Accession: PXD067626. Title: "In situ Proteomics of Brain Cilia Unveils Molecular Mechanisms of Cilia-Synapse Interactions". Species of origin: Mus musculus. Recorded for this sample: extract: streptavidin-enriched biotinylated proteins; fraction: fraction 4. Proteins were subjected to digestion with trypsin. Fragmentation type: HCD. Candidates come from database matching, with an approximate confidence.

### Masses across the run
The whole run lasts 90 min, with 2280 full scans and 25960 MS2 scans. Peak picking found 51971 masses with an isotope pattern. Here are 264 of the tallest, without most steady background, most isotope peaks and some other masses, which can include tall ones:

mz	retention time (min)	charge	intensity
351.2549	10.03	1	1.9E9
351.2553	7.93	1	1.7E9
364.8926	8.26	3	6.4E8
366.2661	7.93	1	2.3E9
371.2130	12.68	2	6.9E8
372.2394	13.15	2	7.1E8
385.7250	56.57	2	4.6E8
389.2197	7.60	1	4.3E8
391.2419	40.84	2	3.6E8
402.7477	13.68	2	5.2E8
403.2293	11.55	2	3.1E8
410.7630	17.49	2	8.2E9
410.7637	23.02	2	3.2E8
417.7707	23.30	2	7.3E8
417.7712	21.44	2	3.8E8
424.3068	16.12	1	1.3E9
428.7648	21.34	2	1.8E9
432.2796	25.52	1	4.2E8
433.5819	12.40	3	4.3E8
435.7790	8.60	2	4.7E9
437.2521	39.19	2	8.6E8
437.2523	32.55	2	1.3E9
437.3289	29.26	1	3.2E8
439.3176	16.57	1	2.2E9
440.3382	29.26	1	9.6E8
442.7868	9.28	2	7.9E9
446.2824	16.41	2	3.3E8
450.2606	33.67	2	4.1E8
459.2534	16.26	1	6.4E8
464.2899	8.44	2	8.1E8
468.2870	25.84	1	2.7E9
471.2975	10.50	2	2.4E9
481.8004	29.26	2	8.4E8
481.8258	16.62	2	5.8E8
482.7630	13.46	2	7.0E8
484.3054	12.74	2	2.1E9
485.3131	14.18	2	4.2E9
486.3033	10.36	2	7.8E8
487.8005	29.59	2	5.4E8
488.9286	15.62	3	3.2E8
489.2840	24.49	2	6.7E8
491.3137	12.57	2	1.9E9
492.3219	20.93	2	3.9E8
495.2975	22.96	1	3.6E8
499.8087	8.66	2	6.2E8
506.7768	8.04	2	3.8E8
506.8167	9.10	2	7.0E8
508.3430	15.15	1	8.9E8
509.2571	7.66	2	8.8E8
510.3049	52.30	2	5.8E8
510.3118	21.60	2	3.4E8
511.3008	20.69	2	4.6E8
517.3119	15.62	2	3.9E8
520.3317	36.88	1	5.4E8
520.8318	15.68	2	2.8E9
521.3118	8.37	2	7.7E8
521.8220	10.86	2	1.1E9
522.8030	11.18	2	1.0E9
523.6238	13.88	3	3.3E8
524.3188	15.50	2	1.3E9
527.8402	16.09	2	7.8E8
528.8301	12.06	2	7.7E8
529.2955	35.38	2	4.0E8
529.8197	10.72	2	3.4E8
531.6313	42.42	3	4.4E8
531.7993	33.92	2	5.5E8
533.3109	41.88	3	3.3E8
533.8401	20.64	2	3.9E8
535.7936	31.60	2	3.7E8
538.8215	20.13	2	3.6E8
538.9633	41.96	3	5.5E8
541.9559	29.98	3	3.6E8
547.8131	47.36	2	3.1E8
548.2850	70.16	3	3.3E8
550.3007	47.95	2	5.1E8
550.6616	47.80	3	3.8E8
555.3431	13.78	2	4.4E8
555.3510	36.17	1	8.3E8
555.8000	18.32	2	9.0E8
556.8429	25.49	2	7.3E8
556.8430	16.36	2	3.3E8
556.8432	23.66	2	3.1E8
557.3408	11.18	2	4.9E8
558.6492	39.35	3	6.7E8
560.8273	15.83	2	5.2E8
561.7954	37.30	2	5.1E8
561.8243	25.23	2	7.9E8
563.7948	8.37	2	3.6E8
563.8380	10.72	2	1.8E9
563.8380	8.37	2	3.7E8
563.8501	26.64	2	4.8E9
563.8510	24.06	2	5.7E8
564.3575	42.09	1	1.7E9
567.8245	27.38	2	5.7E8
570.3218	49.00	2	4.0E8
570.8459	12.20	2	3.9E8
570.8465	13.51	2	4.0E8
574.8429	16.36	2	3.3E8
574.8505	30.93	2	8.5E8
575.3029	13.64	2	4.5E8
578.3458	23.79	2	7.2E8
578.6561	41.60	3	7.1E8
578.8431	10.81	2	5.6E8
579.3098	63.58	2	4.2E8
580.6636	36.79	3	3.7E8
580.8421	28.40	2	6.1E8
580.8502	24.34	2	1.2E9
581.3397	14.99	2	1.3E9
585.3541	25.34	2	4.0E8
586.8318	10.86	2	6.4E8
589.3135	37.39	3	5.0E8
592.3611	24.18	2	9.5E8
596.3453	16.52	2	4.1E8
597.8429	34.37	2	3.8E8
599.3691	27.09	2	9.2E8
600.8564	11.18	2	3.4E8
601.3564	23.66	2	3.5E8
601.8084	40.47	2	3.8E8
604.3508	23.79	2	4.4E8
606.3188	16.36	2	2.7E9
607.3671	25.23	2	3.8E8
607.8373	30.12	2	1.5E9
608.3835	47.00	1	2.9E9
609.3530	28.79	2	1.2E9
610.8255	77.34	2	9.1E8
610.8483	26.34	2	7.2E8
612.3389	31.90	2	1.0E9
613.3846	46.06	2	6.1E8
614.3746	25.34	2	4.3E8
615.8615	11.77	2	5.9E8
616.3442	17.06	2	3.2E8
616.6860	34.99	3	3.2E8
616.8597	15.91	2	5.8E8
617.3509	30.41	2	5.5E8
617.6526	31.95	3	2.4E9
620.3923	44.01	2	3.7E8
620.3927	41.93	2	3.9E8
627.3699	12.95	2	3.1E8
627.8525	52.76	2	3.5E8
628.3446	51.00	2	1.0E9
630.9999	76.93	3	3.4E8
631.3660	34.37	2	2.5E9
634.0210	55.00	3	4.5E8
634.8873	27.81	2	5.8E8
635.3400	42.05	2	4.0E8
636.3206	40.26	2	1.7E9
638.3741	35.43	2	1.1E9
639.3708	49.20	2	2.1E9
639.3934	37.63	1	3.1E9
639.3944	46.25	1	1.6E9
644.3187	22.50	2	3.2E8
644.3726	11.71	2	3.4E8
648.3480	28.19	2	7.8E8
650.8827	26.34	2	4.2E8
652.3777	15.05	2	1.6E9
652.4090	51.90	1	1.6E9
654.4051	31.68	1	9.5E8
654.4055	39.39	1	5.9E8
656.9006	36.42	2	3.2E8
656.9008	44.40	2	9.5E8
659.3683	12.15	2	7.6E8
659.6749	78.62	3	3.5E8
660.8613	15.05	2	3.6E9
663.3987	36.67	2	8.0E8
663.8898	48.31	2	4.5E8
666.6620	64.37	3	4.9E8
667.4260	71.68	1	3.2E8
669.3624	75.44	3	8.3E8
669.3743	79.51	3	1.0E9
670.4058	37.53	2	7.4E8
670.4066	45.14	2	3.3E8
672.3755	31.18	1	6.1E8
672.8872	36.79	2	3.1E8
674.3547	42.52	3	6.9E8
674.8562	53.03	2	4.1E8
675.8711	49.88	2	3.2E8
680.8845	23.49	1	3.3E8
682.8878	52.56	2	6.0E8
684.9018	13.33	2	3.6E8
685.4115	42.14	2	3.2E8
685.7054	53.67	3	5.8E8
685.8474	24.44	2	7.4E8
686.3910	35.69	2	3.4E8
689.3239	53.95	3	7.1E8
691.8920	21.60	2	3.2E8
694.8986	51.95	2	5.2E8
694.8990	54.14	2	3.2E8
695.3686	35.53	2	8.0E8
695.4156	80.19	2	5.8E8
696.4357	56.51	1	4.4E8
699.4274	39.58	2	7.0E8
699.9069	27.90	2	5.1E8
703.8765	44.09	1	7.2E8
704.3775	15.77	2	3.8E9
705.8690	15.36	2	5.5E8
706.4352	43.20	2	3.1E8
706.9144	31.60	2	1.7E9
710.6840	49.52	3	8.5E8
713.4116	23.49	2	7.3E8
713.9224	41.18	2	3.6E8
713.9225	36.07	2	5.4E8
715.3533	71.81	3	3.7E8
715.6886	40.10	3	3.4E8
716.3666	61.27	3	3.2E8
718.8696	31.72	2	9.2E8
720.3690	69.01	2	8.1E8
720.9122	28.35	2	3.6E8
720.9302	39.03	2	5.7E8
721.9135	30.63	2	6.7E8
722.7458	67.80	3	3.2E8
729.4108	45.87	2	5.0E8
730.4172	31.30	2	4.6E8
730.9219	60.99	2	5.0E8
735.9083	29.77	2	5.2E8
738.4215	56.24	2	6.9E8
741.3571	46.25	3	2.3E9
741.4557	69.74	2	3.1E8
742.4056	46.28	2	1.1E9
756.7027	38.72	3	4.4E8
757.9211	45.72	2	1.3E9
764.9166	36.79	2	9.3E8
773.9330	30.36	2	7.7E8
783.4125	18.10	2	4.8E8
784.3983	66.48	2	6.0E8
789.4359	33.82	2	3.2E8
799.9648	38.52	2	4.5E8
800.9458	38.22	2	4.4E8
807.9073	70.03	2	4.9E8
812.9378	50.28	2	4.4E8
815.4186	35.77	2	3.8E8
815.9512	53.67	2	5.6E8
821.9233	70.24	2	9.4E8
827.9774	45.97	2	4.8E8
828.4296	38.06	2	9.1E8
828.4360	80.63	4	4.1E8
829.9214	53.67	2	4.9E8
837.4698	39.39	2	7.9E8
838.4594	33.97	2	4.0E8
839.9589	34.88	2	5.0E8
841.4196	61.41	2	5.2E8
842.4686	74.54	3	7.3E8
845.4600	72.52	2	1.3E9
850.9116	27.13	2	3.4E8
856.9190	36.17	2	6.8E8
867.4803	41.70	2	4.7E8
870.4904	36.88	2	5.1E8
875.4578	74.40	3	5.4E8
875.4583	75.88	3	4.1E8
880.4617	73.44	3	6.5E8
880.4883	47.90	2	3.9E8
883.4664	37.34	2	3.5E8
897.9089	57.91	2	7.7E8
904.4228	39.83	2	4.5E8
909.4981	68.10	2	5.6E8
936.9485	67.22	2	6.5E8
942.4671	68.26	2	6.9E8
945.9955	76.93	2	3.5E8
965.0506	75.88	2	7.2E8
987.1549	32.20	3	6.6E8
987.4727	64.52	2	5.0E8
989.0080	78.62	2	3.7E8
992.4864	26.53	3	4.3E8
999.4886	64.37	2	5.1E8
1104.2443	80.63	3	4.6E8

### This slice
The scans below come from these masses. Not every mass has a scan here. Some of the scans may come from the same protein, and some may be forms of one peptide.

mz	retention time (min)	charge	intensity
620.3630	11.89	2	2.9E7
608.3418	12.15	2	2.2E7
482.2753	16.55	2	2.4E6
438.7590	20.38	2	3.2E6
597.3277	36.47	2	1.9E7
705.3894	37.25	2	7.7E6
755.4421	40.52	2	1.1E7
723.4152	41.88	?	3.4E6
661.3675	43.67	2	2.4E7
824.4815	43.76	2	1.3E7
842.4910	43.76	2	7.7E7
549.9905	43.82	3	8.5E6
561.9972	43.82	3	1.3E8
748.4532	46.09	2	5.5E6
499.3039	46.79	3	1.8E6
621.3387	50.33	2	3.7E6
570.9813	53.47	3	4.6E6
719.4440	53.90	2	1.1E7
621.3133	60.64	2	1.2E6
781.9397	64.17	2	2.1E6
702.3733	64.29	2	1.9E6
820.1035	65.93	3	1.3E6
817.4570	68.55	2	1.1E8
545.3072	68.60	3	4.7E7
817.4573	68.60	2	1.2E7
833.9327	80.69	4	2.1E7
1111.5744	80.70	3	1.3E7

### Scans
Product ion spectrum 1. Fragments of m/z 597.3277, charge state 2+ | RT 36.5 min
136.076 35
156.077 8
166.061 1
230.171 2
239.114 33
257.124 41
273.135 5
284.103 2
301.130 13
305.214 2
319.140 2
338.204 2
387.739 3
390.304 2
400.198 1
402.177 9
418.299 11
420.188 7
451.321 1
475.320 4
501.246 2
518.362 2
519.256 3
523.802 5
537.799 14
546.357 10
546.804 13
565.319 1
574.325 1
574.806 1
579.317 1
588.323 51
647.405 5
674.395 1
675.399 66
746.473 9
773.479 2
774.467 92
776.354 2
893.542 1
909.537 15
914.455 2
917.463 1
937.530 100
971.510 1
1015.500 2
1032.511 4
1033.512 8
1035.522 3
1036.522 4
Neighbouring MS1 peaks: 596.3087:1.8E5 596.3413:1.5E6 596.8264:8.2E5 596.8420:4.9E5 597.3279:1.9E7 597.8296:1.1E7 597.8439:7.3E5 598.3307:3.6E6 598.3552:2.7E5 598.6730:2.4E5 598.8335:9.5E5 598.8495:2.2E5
Fragment matches: 136.076: imm Y, 239.114: y2-H2O, 257.124: y2, 273.135: YH-CO internal, 301.130: YH internal, 305.214: cleaved tag, 390.304: a1, 400.198: VYH internal, 402.177: y3-H2O, 418.299: b1, 420.188: y3, 475.320: b2, 501.246: y4-H2O, 518.362: a3, 519.256: y4, 537.799: b7++, 546.357: b3, 588.323: parent-H2O++, 647.405: a4, 675.399: b4, 746.473: a5, 774.467: b5, 776.354: y7, 909.537: a6, 937.530: b6
Interpretation: [TMTpro]-LGAEVYHT
Probability: 99%
Protein: Gamma-enolase (Eno2, P17183)

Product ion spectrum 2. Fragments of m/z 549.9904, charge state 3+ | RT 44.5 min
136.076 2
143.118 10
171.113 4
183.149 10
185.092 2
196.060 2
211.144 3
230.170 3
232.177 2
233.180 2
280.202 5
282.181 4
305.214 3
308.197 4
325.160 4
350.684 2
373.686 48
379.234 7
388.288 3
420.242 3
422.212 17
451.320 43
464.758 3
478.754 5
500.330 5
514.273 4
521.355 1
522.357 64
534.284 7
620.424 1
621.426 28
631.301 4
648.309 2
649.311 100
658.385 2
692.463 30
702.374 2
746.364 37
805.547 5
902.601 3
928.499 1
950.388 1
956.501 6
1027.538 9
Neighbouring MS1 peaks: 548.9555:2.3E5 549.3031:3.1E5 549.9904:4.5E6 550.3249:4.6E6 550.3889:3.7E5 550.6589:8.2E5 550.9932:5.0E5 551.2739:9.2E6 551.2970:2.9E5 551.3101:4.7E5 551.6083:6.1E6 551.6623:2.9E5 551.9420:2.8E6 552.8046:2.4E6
Fragment matches: 143.118: AV-CO internal, 171.113: AV internal, 183.149: PI-CO internal, 211.144: PI internal, 282.181: PIA internal, 305.214: cleaved tag, 308.197: PPI internal, 379.234: PPIA internal, 420.242: b1, 451.320: y1, 500.330: y7++, 522.357: y2, 534.284: b2, 621.426: y3, 631.301: b3-H2O, 649.311: b3, 692.463: y4, 746.364: b4, 805.547: y5, 902.601: y6, 956.501: b6, 1027.538: b7
Interpretation: [TMTpro]-DNDPPIAVAK[TMTpro]
Probability: 99%
Protein: Protein disulfide-isomerase A4 (Pdia4, P08003)

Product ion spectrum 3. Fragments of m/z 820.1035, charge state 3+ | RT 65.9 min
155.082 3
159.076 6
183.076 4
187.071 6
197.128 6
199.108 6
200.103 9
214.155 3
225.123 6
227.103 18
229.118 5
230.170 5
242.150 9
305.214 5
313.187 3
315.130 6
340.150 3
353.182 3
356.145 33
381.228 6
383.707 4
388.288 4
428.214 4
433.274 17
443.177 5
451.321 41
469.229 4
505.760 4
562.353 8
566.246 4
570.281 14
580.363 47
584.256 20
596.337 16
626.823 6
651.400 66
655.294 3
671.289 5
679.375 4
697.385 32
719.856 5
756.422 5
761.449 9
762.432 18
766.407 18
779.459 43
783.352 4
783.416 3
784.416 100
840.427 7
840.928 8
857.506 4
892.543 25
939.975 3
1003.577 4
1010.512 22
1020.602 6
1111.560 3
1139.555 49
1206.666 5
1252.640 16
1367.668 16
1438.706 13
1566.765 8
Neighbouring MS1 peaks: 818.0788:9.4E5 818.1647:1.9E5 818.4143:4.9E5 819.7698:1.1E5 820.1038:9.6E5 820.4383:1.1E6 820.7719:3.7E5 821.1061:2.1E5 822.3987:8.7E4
Fragment matches: 159.076: DA-CO internal, 187.071: DA internal, 199.108: PE-CO internal, 200.103: AQ internal, 214.155: QL-CO internal, 227.103: PE internal, 229.118: ID internal, 242.150: QL internal, 305.214: cleaved tag, 313.187: AQL internal, 315.130: DAQ internal, 356.145: PEE internal, 381.228: y4-H2O++, 428.214: IDAQ internal, 433.274: b1, 443.177: SPEE internal, 451.321: y1, 469.229: PEEI internal, 562.353: y2-H2O, 580.363: y2, 584.256: PEEID internal, 596.337: b2, 651.400: y3, 655.294: PEEIDA internal, 679.375: b3-H2O, 697.385: b3, 756.422: a4, 761.449: y4-H2O, 762.432: y4-NH3, 766.407: b4-H2O, 779.459: y4, 784.416: b4, 892.543: y5, 1003.577: y6-NH3, 1010.512: b6, 1020.602: y6, 1111.560: a7, 1139.555: b7, 1206.666: y8, 1252.640: b8, 1367.668: b9, 1438.706: b10, 1566.765: b11
Interpretation: [TMTpro]-QYTSPEEIDAQLQAEK[TMTpro]
Probability: 99%
Protein: 28 kDa heat- and acid-stable phosphoprotein (Pdap1, Q3UHX2)

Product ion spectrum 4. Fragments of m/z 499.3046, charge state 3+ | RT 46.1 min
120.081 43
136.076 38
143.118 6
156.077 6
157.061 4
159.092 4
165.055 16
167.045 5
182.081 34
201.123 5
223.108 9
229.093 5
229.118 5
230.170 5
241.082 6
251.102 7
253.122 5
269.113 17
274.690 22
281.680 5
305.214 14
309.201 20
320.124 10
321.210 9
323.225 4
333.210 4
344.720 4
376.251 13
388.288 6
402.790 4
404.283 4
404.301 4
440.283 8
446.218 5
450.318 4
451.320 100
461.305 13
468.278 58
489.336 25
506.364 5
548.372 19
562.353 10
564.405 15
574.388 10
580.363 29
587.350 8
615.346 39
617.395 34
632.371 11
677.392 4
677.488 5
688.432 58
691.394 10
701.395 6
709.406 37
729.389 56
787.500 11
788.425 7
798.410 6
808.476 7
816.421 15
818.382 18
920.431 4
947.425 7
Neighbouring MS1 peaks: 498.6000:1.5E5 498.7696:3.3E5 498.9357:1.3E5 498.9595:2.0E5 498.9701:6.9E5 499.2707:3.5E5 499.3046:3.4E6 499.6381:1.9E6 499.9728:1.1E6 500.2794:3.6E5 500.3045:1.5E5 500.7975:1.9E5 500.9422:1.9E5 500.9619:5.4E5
Fragment matches: 281.680: y2-H2O++, 305.214: cleaved tag, 451.320: y1, 489.336: b2, 562.353: y2-H2O, 580.363: y2, 617.395: b3, 688.432: b4, 691.394: y3-H2O, 709.406: y3, 787.500: b5, 808.476: y4
Interpretation: [TMTpro]-IAQAVEEK[TMTpro]
Probability: 98%
Protein: a variant or close relative of Gamma-enolase (Eno2, P17183)

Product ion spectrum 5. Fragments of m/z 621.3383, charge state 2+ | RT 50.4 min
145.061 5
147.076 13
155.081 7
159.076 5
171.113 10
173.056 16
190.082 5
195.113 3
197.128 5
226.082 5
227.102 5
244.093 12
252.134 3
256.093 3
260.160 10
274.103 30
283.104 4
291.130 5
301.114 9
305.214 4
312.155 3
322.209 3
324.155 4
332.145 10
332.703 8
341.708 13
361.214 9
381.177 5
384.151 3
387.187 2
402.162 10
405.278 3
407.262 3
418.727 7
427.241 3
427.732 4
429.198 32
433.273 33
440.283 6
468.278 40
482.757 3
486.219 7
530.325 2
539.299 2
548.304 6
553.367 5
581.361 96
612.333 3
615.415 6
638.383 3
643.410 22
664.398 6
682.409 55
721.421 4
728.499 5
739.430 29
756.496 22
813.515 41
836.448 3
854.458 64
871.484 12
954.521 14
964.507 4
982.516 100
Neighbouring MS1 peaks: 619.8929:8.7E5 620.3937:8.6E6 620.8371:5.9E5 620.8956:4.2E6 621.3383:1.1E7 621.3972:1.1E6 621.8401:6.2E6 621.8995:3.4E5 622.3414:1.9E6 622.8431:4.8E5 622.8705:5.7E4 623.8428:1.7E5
Fragment matches: 145.061: GD-CO internal, 147.076: y2, 159.076: TG internal, 171.113: LG internal, 173.056: GD internal, 244.093: DQ internal, 256.093: TGD-H2O internal, 260.160: y3, 274.103: TGD internal, 301.114: GDQ internal, 305.214: cleaved tag, 387.187: ITGD internal, 402.162: TGDQ internal, 440.283: a1, 468.278: b1, 486.219: y5-NH3, 553.367: a2, 581.361: b2, 612.333: parent-H2O++, 664.398: b3-H2O, 682.409: b3, 721.421: b4-H2O, 739.430: b4, 836.448: b5-H2O, 854.458: b5, 954.521: a6, 964.507: b6-H2O, 982.516: b6
Interpretation: [TMTpro]-YITGDQLGA
Probability: 99%
Protein: Gamma-enolase (Eno2, P17183)

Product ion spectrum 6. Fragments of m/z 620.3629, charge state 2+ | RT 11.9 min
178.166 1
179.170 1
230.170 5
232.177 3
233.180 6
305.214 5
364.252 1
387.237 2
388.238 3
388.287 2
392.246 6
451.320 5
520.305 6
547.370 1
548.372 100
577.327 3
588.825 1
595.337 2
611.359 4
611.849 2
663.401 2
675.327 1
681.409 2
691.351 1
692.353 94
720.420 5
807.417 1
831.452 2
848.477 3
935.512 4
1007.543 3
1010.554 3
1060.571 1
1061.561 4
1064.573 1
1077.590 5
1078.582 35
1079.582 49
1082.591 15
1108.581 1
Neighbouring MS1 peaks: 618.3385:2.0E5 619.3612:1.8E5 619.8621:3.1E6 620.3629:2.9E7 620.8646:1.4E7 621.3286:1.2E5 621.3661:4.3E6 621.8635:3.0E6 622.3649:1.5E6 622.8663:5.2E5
Fragment matches: 305.214: cleaved tag, 451.320: y1, 520.305: b3, 548.372: y2, 577.327: b4, 611.359: parent-H2O++, 611.849: parent-NH3++, 663.401: y3, 692.353: b5, 720.420: y4
Interpretation: [TMTpro]-GASGDPK[TMTpro]
Probability: 90%
Protein: 28 kDa heat- and acid-stable phosphoprotein (Pdap1, Q3UHX2)

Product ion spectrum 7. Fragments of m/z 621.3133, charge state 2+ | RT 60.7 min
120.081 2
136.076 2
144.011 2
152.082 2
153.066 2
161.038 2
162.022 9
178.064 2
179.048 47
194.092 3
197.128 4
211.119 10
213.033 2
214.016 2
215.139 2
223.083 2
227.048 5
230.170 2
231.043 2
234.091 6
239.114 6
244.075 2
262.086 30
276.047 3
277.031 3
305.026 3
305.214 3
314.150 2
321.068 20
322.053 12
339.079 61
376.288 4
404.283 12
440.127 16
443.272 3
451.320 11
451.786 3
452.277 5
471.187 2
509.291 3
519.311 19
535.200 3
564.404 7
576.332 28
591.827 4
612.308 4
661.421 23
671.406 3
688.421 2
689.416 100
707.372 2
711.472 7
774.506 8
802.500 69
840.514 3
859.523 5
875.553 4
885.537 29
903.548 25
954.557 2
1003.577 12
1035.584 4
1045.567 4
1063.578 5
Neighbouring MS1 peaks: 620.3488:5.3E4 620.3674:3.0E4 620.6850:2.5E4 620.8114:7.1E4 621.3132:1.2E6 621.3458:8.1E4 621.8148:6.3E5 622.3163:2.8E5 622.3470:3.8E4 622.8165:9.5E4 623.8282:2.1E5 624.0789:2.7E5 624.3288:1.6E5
Fragment matches: 161.038: y1-H2O, 179.048: y1, 197.128: LT-H2O internal, 215.139: LT internal, 234.091: TC[Carbamidomethyl]-CO internal, 244.075: TC[Carbamidomethyl]-H2O internal, 262.086: TC[Carbamidomethyl] internal, 305.214: cleaved tag, 321.068: y2-H2O, 339.079: y2, 376.288: a1, 404.283: b1, 440.127: y3, 519.311: b2, 535.200: y4-H2O, 576.332: b3, 612.308: parent-H2O++, 661.421: a4, 671.406: b4-H2O, 689.416: b4, 774.506: a5, 802.500: b5, 875.553: a6, 885.537: b6-H2O, 903.548: b6, 1035.584: a7, 1045.567: b7-H2O, 1063.578: b7
Interpretation: [TMTpro]-VDGLLTC[Carbamidomethyl]C[Carbamidomethyl]
Probability: 99%
Protein: N(G),N(G)-dimethylarginine dimethylaminohydrolase 1 (Ddah1, Q9CWS0)

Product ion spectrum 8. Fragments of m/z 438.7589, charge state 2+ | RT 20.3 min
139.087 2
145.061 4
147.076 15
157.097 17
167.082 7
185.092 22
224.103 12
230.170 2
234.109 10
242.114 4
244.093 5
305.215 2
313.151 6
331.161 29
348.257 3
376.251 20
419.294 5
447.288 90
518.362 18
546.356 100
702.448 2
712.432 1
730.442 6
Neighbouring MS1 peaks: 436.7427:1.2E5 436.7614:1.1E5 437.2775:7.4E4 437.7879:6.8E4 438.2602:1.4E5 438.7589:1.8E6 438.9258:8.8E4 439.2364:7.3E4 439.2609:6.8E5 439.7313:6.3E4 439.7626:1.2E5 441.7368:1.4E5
Fragment matches: 145.061: SG internal, 147.076: y2, 157.097: PS-CO internal, 167.082: PS-H2O internal, 185.092: PS internal, 224.103: PSG-H2O internal, 234.109: y3, 242.114: PSG internal, 305.215: cleaved tag, 313.151: y4-H2O, 331.161: y4, 348.257: a1, 376.251: b1, 419.294: a2, 447.288: b2, 518.362: a3, 546.356: b3, 702.448: a5, 712.432: b5-H2O, 730.442: b5
Interpretation: [TMTpro]-AAVPSGA
Probability: 98%
Protein: Gamma-enolase (Eno2, P17183) (or a close relative)

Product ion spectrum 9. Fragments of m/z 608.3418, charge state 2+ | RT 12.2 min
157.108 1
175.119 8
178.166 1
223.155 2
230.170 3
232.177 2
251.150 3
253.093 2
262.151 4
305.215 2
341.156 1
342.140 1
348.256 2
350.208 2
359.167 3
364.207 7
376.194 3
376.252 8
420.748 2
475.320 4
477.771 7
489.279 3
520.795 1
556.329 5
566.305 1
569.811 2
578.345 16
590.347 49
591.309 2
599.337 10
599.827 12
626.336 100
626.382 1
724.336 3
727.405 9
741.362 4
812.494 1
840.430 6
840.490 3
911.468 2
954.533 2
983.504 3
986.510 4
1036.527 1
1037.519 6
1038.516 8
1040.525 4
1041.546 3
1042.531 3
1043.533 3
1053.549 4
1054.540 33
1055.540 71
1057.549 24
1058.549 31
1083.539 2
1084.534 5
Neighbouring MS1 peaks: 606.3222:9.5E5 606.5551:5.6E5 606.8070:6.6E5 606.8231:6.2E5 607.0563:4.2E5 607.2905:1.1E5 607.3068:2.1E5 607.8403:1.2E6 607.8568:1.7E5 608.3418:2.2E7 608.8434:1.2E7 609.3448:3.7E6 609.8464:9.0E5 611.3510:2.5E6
Fragment matches: 157.108: y1-H2O, 175.119: y1, 223.155: HI-CO internal, 251.150: HI internal, 253.093: DH internal, 262.151: y2, 305.215: cleaved tag, 348.256: a1, 359.167: y3-NH3, 364.207: b4++, 376.194: y3, 376.252: b1, 420.748: b5++, 475.320: b2, 477.771: b6++, 489.279: y4, 590.347: b3, 599.337: parent-H2O++, 599.827: parent-NH3++, 626.336: y5, 724.336: y6-NH3, 727.405: b4, 741.362: y6, 812.494: a5, 840.430: y7, 840.490: b5, 954.533: b6
Interpretation: [TMTpro]-AVDHINSR
Probability: 99%
Protein: Gamma-enolase (Eno2, P17183)

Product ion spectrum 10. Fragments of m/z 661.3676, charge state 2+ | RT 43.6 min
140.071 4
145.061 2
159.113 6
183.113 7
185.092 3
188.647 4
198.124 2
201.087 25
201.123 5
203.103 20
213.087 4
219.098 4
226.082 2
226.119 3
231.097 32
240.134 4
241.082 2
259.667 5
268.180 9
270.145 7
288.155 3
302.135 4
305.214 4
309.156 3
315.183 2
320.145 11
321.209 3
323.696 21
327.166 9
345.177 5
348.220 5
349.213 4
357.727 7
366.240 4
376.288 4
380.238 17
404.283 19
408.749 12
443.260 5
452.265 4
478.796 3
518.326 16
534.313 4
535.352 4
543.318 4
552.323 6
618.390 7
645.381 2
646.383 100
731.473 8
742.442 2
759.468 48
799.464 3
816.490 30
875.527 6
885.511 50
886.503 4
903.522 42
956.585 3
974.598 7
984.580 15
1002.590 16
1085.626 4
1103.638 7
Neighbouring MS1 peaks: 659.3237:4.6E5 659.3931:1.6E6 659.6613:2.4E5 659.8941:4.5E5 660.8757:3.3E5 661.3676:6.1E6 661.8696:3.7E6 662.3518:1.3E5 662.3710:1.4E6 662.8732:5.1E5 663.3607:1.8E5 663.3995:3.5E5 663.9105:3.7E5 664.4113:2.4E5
Fragment matches: 145.061: GS internal, 183.113: VT-H2O internal, 201.087: y2-H2O, 201.123: VT internal, 203.103: TE-CO internal, 213.087: TE-H2O internal, 219.098: y2, 231.097: TE internal, 270.145: SVT-H2O internal, 288.155: SVT internal, 302.135: y3-H2O, 305.214: cleaved tag, 320.145: y3, 345.177: GSVT internal, 376.288: a1, 404.283: b1, 518.326: b2, 618.390: a3, 646.383: b3, 731.473: a4, 742.442: b4-NH3, 759.468: b4, 799.464: b5-NH3, 816.490: b5, 875.527: a6, 885.511: b6-H2O, 886.503: b6-NH3, 903.522: b6, 974.598: a7, 984.580: b7-H2O, 1002.590: b7, 1085.626: b8-H2O, 1103.638: b8
Interpretation: [TMTpro]-VNQIGSVTEA
Probability: 99%
Protein: Gamma-enolase (Eno2, P17183)

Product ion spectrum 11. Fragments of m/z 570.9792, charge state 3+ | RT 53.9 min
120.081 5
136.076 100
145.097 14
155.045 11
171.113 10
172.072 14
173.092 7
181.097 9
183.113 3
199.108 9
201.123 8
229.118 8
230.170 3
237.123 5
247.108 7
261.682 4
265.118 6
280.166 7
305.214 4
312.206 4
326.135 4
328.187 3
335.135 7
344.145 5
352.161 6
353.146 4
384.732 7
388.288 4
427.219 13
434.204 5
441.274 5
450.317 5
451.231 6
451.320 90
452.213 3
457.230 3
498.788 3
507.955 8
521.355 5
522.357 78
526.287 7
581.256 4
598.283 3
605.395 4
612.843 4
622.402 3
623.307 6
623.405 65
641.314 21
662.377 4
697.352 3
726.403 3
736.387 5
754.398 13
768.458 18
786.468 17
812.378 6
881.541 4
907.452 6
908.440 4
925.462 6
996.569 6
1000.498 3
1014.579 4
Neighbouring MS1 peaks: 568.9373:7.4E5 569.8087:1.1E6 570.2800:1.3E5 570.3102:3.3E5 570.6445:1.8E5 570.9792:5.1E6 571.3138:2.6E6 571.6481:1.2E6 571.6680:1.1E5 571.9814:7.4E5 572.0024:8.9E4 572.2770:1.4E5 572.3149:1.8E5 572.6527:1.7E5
Fragment matches: 136.076: imm Y, 145.097: TA-CO internal, 155.045: b2-NH3, 171.113: PT-CO internal, 172.072: b2, 173.092: TA internal, 181.097: PT-H2O internal, 183.113: TV-H2O internal, 199.108: PT internal, 201.123: TV internal, 229.118: VE internal, 237.123: YT-CO internal, 247.108: YT-H2O internal, 261.682: y2++, 265.118: YT internal, 305.214: cleaved tag, 312.206: y3++, 326.135: EVD-H2O internal, 328.187: VEV internal, 344.145: EVD internal, 352.161: b4-H2O, 353.146: b4-NH3, 384.732: y4-H2O++, 427.219: PTVE internal, 441.274: y5-H2O++, 451.231: b5-H2O, 451.320: y1, 452.213: b5-NH3, 457.230: EVDL internal, 498.788: y6-H2O++, 522.357: y2, 526.287: PTVEV internal, 581.256: b6-NH3, 598.283: b6, 605.395: y3-H2O, 612.843: y8-H2O++, 623.405: y3, 641.314: PTVEVD internal, 662.377: y9-H2O++, 697.352: b7, 768.458: y4-H2O, 786.468: y4, 812.378: b8, 881.541: y5-H2O, 907.452: b9-H2O, 908.440: b9-NH3, 925.462: b9, 996.569: y6-H2O, 1014.579: y6
Interpretation: GNPTVEVDLYTAK[TMTpro]
Probability: 99%
Protein: Gamma-enolase (Eno2, P17183) (or a close relative)

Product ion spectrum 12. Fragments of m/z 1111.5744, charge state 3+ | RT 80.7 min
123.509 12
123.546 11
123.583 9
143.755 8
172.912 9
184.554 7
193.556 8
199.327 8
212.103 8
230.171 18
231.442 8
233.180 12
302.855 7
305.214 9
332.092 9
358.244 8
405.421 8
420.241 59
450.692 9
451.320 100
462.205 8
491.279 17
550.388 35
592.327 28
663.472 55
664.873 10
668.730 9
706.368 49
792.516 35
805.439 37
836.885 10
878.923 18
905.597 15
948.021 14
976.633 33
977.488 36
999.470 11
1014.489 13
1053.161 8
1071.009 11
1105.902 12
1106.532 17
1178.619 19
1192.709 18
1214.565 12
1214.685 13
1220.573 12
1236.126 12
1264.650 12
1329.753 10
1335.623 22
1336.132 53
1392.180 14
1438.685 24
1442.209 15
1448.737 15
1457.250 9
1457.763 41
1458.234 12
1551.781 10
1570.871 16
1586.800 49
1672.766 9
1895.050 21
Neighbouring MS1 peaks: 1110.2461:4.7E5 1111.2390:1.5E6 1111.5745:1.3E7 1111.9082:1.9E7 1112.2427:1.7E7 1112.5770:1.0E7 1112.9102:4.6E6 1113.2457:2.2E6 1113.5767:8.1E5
Fragment matches: 212.103: PN internal, 305.214: cleaved tag, 420.241: b1, 451.320: y1, 491.279: b2, 550.388: y2, 592.327: b3, 663.472: y3, 664.873: y9++, 706.368: b4, 792.516: y4, 805.439: b5, 905.597: y5, 948.021: y14++, 976.633: y6, 977.488: b7, 1105.902: parent-NH3+++, 1106.532: b8, 1178.619: y19++, 1214.685: y8, 1220.573: b10, 1236.126: y20++, 1264.650: y21++, 1438.685: b12, 1448.737: y25-NH3++, 1457.250: y25++, 1457.763: y10, 1570.871: y11, 1895.050: y14
Interpretation: [TMTpro]-DATNVGDEGGFAPNILENSEALELVK[TMTpro] with a sodium ion in place of a proton (+21.982 Da); the site is not settled
Probability: 90%
Protein: Gamma-enolase (Eno2, P17183)

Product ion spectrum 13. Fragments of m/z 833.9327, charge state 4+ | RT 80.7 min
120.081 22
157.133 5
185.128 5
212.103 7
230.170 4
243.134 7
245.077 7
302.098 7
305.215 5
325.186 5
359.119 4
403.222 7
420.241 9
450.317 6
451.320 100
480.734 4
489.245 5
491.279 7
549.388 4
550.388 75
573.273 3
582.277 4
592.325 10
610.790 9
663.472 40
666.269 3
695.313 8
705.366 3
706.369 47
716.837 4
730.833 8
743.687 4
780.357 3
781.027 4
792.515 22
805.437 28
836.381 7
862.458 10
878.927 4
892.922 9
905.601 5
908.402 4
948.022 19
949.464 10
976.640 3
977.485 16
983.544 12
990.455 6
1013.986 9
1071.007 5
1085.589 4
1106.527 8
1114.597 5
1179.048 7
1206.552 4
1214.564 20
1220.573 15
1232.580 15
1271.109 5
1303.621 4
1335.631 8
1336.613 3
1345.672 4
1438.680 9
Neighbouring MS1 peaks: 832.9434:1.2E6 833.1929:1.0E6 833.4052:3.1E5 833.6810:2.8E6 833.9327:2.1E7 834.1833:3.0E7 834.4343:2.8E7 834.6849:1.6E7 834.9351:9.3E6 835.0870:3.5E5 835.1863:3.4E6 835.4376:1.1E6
The same neutral mass as scan 12, in a different charge state and at about the same time. A modification may sit on another residue here, which would move the fragments between the two sites. The peaks in common include scan 12's b12, y1, y2, y3, y4, y5, y6 and y14++.
Fragment matches: 120.081: imm F, 157.133: AL-CO internal, 185.128: AL internal, 212.103: PN internal, 243.134: LE internal, 245.077: DE internal, 302.098: GDE internal, 305.215: cleaved tag, 325.186: PNI internal, 359.119: GDEG internal, 420.241: b1, 451.320: y1, 491.279: b2, 550.388: y2, 592.325: b3, 663.472: y3, 706.369: b4, 792.515: y4, 805.437: b5, 862.458: b6, 905.601: y5, 948.022: y14++, 976.640: y6, 977.485: b7, 983.544: y15++, 1085.589: y17++, 1106.527: b8, 1220.573: b10, 1438.680: b12
Interpretation: [TMTpro]-DATNVGDEGGFAPNILENSEALELVK[TMTpro] with a sodium ion in place of a proton (+21.982 Da); the site is not settled
Probability: 90%
Protein: Gamma-enolase (Eno2, P17183)

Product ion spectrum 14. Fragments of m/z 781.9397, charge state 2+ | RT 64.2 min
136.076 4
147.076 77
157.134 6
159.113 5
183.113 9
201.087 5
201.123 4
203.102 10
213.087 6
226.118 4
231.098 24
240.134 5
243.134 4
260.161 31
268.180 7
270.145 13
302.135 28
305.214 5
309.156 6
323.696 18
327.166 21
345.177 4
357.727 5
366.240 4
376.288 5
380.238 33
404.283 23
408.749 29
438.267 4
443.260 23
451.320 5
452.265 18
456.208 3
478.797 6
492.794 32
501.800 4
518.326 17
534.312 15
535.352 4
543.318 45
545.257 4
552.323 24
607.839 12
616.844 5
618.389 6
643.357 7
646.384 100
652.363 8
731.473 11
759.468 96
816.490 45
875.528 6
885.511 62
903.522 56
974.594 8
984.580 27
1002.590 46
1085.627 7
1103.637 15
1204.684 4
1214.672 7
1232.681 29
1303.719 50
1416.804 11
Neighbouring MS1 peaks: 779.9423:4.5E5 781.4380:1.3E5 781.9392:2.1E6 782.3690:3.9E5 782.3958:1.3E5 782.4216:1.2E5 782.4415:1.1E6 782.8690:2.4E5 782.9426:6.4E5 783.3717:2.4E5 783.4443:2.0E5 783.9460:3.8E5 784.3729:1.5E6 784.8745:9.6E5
Against scan 10, the neutral mass is about 241.14 Da heavier. Recurring here: that scan's b1, b2, b3, b4, b5, b6, b7 and b8.
Fragment matches: 147.076: y1, 183.113: VT-H2O internal, 201.087: EA internal, 201.123: VT internal, 203.102: TE-CO internal, 213.087: TE-H2O internal, 231.098: TE internal, 243.134: y2-NH3, 260.161: y2, 302.135: TEA internal, 305.214: cleaved tag, 345.177: GSVT internal, 376.288: a1, 404.283: b1, 518.326: b2, 618.389: a3, 646.384: b3, 731.473: a4, 759.468: b4, 816.490: b5, 875.528: a6, 885.511: b6-H2O, 903.522: b6, 974.594: a7, 984.580: b7-H2O, 1002.590: b7, 1085.627: b8-H2O, 1103.637: b8, 1204.684: a9, 1214.672: b9-H2O, 1232.681: b9, 1303.719: b10, 1416.804: b11
Interpretation: [TMTpro]-VNQIGSVTEAIQ
Probability: 99%
Protein: Gamma-enolase (Eno2, P17183)

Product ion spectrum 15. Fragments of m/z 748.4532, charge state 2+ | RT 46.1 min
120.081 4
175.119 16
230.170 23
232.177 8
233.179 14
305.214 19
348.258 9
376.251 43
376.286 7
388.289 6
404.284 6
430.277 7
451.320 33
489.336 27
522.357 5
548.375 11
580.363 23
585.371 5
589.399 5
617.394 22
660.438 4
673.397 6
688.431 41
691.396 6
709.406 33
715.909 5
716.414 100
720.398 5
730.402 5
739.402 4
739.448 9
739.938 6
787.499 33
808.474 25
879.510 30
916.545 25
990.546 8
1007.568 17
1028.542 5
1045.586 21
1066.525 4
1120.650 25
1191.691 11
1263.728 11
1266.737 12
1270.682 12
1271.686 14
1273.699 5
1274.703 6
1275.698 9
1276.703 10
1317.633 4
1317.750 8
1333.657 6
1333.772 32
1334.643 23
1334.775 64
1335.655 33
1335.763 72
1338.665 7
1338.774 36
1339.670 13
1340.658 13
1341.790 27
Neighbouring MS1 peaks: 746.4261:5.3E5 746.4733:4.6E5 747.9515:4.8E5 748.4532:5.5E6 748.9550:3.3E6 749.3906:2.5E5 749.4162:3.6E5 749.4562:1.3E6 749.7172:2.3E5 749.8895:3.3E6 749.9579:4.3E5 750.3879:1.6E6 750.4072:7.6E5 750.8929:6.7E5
Fragment matches: 305.214: cleaved tag, 348.258: a1, 376.251: b1, 451.320: y1, 489.336: b2, 580.363: y2, 589.399: a3, 617.394: b3, 660.438: a4, 688.431: b4, 691.396: y3-H2O, 709.406: y3, 739.448: parent-H2O++, 739.938: parent-NH3++, 787.499: b5, 808.474: y4, 879.510: y5, 916.545: b6, 990.546: y6-NH3, 1007.568: y6, 1045.586: b7, 1120.650: y7
Interpretation: [TMTpro]-AIQAVEEK[TMTpro]
Probability: 40%
Lower-ranked matches: [TMTpro]-IAQAVEEK[TMTpro] (30%)
The peaks leave doubt about the order of one residue pair.

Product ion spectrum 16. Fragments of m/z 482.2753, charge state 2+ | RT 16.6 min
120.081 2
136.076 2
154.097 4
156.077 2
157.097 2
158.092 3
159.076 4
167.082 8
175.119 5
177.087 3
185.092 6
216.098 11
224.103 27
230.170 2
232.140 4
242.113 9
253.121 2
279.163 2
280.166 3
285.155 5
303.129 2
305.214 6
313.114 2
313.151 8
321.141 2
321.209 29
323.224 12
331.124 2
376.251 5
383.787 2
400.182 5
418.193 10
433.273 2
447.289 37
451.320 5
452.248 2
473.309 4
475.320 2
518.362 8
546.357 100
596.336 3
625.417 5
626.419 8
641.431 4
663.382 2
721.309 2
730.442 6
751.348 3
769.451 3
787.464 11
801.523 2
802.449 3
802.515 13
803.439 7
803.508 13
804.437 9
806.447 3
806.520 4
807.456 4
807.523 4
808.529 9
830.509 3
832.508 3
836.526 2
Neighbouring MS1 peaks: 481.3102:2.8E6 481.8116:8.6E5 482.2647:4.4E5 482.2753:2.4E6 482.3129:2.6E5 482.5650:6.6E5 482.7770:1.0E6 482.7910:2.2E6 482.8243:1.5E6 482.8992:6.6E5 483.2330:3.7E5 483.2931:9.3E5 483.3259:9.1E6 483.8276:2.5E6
Compared with scan 8, this peptide measures about 87.03 Da heavier. Recurring here: that scan's b1, b2, b3 and b5. Moved by the same mass: that scan's y3 to 321.141 (y4 here), y4 to 418.193 (y5 here).
Fragment matches: 157.097: PS-CO internal, 159.076: y2-H2O, 167.082: PS-H2O internal, 177.087: y2, 185.092: PS internal, 216.098: y3-H2O, 224.103: PSG-H2O internal, 242.113: PSG internal, 303.129: y4-H2O, 305.214: cleaved tag, 313.151: PSGA internal, 321.141: y4, 376.251: b1, 400.182: y5-H2O, 418.193: y5, 447.289: b2, 518.362: a3, 546.357: b3, 730.442: b5, 769.451: b6-H2O, 787.464: b6
Interpretation: [TMTpro]-AAVPSGAS
Probability: 99%
Protein: Gamma-enolase (Eno2, P17183) (or a close relative)

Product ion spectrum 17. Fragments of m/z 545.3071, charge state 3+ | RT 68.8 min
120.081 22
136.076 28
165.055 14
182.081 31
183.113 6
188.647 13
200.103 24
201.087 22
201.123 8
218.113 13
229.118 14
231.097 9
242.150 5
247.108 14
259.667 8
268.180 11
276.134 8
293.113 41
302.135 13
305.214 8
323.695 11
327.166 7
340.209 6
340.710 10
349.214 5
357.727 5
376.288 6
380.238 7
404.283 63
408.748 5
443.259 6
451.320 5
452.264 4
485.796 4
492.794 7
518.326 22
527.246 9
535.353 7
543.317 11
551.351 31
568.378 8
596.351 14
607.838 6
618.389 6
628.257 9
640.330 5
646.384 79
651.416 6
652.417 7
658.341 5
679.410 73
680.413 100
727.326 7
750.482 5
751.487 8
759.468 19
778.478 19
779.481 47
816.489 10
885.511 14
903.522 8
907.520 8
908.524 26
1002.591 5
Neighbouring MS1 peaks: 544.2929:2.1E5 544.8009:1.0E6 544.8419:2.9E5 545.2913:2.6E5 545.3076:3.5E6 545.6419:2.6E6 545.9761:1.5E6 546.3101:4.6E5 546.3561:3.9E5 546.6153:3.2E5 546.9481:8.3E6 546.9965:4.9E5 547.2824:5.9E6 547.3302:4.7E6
Compared with scan 14, the neutral mass is about 71.03 Da heavier. Recurring here: scan 14's b1, b2, b3, b4, b5, b6 and b7. Shifted by that mass: scan 14's y1 to 218.113 (y2 here).
Fragment matches: 200.103: y2-H2O, 201.087: y2-NH3, 218.113: y2, 302.135: TEA internal, 305.214: cleaved tag, 376.288: a1, 404.283: b1, 518.326: b2, 618.389: a3, 646.384: b3, 759.468: b4, 816.489: b5, 885.511: b6-H2O, 903.522: b6, 1002.591: b7
Interpretation: [TMTpro]-VNQIGSVTEAIQA
Probability: 99%
Protein: Gamma-enolase (Eno2, P17183)

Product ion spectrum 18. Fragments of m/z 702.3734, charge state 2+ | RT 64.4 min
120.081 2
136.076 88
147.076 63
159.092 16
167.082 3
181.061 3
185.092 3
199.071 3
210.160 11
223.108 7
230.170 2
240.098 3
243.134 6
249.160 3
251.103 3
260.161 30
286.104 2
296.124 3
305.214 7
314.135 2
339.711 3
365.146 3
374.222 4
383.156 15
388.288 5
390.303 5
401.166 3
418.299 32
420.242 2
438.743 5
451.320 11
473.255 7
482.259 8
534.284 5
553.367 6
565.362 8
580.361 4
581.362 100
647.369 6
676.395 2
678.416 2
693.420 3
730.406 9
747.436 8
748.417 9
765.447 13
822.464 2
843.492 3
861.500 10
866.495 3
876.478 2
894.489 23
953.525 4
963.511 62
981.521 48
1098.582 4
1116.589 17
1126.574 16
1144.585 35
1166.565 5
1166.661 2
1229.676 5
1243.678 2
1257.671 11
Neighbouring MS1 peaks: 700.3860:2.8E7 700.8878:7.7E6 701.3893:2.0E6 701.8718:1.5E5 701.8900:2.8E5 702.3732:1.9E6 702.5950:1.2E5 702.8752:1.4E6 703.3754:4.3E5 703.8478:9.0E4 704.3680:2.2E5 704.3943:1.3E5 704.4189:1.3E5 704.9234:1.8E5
Fragment matches: 136.076: imm Y, 147.076: y1, 167.082: PS-H2O internal, 185.092: PS internal, 223.108: SY-CO internal, 243.134: y2-NH3, 251.103: SY internal, 260.161: y2, 296.124: PSE-H2O internal, 305.214: cleaved tag, 314.135: PSE internal, 390.303: a1, 401.166: PSES internal, 418.299: b1, 553.367: a2, 581.362: b2, 678.416: b3, 747.436: b4-H2O, 765.447: b4, 866.495: a5, 876.478: b5-H2O, 894.489: b5, 953.525: a6, 963.511: b6-H2O, 981.521: b6, 1116.589: a7, 1126.574: b7-H2O, 1144.585: b7, 1229.676: a8, 1257.671: b8
Interpretation: [TMTpro]-LYPSESYLQ
Probability: 99%
Protein: Mitochondrial amidoxime reducing component 2 (Mtarc2, Q922Q1)

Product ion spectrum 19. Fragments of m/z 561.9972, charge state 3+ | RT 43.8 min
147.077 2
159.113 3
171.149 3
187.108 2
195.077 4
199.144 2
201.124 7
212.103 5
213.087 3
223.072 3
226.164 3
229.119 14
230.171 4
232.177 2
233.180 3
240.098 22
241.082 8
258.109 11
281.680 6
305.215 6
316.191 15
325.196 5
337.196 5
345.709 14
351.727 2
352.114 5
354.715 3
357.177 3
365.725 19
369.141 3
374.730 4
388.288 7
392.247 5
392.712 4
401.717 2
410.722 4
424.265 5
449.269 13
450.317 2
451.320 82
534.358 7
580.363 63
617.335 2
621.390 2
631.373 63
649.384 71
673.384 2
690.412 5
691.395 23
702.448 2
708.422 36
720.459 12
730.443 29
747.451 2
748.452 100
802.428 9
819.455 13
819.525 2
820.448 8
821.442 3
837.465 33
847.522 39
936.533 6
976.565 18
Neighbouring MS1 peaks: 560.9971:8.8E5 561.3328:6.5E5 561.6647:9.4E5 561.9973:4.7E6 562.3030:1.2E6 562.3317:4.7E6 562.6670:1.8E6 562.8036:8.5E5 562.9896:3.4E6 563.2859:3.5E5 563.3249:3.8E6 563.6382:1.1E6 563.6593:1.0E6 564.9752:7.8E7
Fragment matches: 159.113: SV-CO internal, 171.149: VV-CO internal, 187.108: SV internal, 199.144: VV internal, 201.124: IS internal, 226.164: y1++, 229.119: VE internal, 240.098: EQ-H2O internal, 258.109: EQ internal, 281.680: y2-H2O++, 305.215: cleaved tag, 345.709: y3-H2O++, 354.715: y3++, 357.177: VEQ internal, 392.247: b1, 410.722: y4-NH3++, 449.269: b2, 451.320: y1, 534.358: a3, 580.363: y2, 621.390: a4, 631.373: b4-H2O, 649.384: b4, 690.412: y3-H2O, 691.395: y3-NH3, 708.422: y3, 720.459: a5, 730.443: b5-H2O, 748.452: b5, 819.455: y4-H2O, 819.525: a6, 837.465: y4, 847.522: b6, 936.533: y5, 976.565: b7
Interpretation: [TMTpro]-SGISVVEQEK[TMTpro]
Probability: 99%
Protein: Gamma-enolase (Eno2, P17183)

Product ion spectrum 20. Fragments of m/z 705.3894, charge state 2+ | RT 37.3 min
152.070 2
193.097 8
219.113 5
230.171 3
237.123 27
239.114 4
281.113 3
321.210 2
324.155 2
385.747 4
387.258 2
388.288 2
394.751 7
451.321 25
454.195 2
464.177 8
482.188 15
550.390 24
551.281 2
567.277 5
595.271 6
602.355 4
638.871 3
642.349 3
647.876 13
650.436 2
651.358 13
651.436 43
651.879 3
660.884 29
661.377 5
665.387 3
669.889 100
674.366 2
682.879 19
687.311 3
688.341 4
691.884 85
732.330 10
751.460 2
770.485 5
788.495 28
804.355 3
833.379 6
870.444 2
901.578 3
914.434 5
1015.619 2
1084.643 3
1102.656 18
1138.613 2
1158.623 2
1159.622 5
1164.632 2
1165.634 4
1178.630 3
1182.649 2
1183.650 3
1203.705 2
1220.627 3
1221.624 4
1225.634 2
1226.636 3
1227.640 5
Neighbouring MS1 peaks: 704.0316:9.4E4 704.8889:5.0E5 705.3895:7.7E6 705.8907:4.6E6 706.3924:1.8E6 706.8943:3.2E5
Fragment matches: nothing assigned
Interpretation: no peptide assigned

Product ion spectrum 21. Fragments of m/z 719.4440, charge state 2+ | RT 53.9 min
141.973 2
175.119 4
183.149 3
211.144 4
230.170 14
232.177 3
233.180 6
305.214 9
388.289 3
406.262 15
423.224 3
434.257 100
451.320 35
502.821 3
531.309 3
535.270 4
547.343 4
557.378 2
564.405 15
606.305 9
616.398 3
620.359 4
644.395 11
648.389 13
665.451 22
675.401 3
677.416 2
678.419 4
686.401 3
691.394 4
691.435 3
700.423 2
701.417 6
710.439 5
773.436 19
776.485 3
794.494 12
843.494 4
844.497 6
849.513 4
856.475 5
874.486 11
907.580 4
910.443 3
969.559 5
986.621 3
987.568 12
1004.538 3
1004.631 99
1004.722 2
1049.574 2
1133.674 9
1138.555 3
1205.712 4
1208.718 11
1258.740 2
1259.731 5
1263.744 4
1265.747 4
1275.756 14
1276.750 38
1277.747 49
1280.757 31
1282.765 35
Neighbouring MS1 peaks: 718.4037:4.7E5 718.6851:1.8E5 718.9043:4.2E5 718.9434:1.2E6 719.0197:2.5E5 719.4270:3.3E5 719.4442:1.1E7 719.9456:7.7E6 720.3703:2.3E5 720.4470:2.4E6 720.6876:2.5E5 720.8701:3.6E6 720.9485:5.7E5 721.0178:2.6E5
Fragment matches: 183.149: PL-CO internal, 211.144: PL internal, 305.214: cleaved tag, 406.262: a1, 434.257: b1, 451.320: y1, 502.821: y6++, 531.309: b2, 564.405: y2, 616.398: a3, 644.395: b3, 665.451: y3, 710.439: parent-H2O++, 773.436: b4, 776.485: y4-H2O, 794.494: y4, 856.475: b5-H2O, 874.486: b5, 907.580: y5, 969.559: b6-H2O, 986.621: y6-H2O, 987.568: b6, 1004.631: y6
Interpretation: [TMTpro]-EPLETLK[TMTpro]
Probability: 99%
Protein: Mitochondrial amidoxime reducing component 2 (Mtarc2, Q922Q1) (or a close relative)

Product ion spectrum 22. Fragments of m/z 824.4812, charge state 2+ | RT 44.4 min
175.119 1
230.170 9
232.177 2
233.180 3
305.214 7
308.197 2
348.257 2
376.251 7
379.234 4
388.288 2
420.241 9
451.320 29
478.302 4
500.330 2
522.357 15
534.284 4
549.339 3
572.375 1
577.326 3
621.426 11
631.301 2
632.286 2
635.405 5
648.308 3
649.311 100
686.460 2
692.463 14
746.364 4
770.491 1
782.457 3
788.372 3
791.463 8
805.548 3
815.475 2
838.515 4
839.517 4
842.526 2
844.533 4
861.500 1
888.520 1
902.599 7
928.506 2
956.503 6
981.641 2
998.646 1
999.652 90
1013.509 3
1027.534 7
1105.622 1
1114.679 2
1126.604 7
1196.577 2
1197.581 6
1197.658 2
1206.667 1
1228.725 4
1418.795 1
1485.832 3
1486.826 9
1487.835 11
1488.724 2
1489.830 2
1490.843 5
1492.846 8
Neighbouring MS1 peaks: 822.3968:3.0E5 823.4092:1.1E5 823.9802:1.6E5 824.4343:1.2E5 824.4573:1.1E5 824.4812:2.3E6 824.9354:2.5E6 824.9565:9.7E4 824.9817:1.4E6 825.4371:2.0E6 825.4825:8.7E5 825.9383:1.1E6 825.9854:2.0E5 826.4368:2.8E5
The same neutral mass as scan 2, at another charge and at about the same time. The peaks in common include scan 2's b7, y1, y2, y3, y4, y5, y6 and y7++.
Fragment matches: 305.214: cleaved tag, 308.197: PPI internal, 379.234: PPIA internal, 420.241: b1, 451.320: y1, 478.302: PPIAV internal, 500.330: y7++, 522.357: y2, 534.284: b2, 549.339: PPIAVA internal, 621.426: y3, 631.301: b3-H2O, 632.286: b3-NH3, 649.311: b3, 692.463: y4, 746.364: b4, 805.548: y5, 815.475: parent-H2O++, 902.599: y6, 928.506: a6, 956.503: b6, 999.652: y7, 1027.534: b7, 1114.679: y8, 1126.604: b8, 1228.725: y9
Interpretation: [TMTpro]-DNDPPIAVAK[TMTpro]
Probability: 99%
Protein: Protein disulfide-isomerase A4 (Pdia4, P08003)

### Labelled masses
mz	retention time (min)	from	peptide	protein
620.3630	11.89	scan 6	[TMTpro]-GASGDPK[TMTpro]	Pdap1
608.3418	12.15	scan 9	[TMTpro]-AVDHINSR	Eno2
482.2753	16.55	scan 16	[TMTpro]-AAVPSGAS	Eno2 (or a close relative)
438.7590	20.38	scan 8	[TMTpro]-AAVPSGA	Eno2 (or a close relative)
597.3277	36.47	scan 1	[TMTpro]-LGAEVYHT	Eno2
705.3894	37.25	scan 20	unknown	-
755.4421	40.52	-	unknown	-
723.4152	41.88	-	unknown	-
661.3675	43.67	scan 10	[TMTpro]-VNQIGSVTEA	Eno2
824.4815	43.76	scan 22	[TMTpro]-DNDPPIAVAK[TMTpro]	Pdia4
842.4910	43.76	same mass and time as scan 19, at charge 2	[TMTpro]-SGISVVEQEK[TMTpro]	Eno2
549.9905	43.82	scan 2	[TMTpro]-DNDPPIAVAK[TMTpro]	Pdia4
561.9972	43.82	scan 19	[TMTpro]-SGISVVEQEK[TMTpro]	Eno2
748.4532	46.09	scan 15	[TMTpro]-AIQAVEEK[TMTpro] (only a guess)	-
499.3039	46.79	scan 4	[TMTpro]-IAQAVEEK[TMTpro]	a variant or close relative of Eno2
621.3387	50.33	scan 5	[TMTpro]-YITGDQLGA	Eno2
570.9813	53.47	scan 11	GNPTVEVDLYTAK[TMTpro]	Eno2 (or a close relative)
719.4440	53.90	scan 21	[TMTpro]-EPLETLK[TMTpro]	Mtarc2 (or a close relative)
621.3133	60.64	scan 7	[TMTpro]-VDGLLTC[Carbamidomethyl]C[Carbamidomethyl]	Ddah1
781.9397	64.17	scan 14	[TMTpro]-VNQIGSVTEAIQ	Eno2
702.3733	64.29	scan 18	[TMTpro]-LYPSESYLQ	Mtarc2
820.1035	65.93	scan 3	[TMTpro]-QYTSPEEIDAQLQAEK[TMTpro]	Pdap1
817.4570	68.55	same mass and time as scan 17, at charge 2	[TMTpro]-VNQIGSVTEAIQA	Eno2
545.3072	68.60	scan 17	[TMTpro]-VNQIGSVTEAIQA	Eno2
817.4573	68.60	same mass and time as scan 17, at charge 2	[TMTpro]-VNQIGSVTEAIQA	Eno2
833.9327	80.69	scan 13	[TMTpro]-DATNVGDEGGFAPNILENSEALELVK[TMTpro] + a sodium ion in place of a proton (+21.982 Da) (site open)	Eno2
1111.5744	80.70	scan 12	[TMTpro]-DATNVGDEGGFAPNILENSEALELVK[TMTpro] with a sodium ion in place of a proton (+21.982 Da); the site is not settled	Eno2

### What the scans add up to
- Scans 1, 4, 5, 8, 9, 10, 11, 12, 13, 14, 16, 17 and 19: 12 peptides of Gamma-enolase (Eno2, P17183) or of its close relatives.
- Scans 3 and 6: 2 peptides of 28 kDa heat- and acid-stable phosphoprotein (Pdap1, Q3UHX2). These scans cover residues 16-31 and 46-52 of its 181 residues.
- Scans 18 and 21: 2 peptides of Mitochondrial amidoxime reducing component 2 (Mtarc2, Q922Q1). These scans cover residues 194-202 and 290-296 of its 338 residues. 1 of the peptides could also come from a close relative.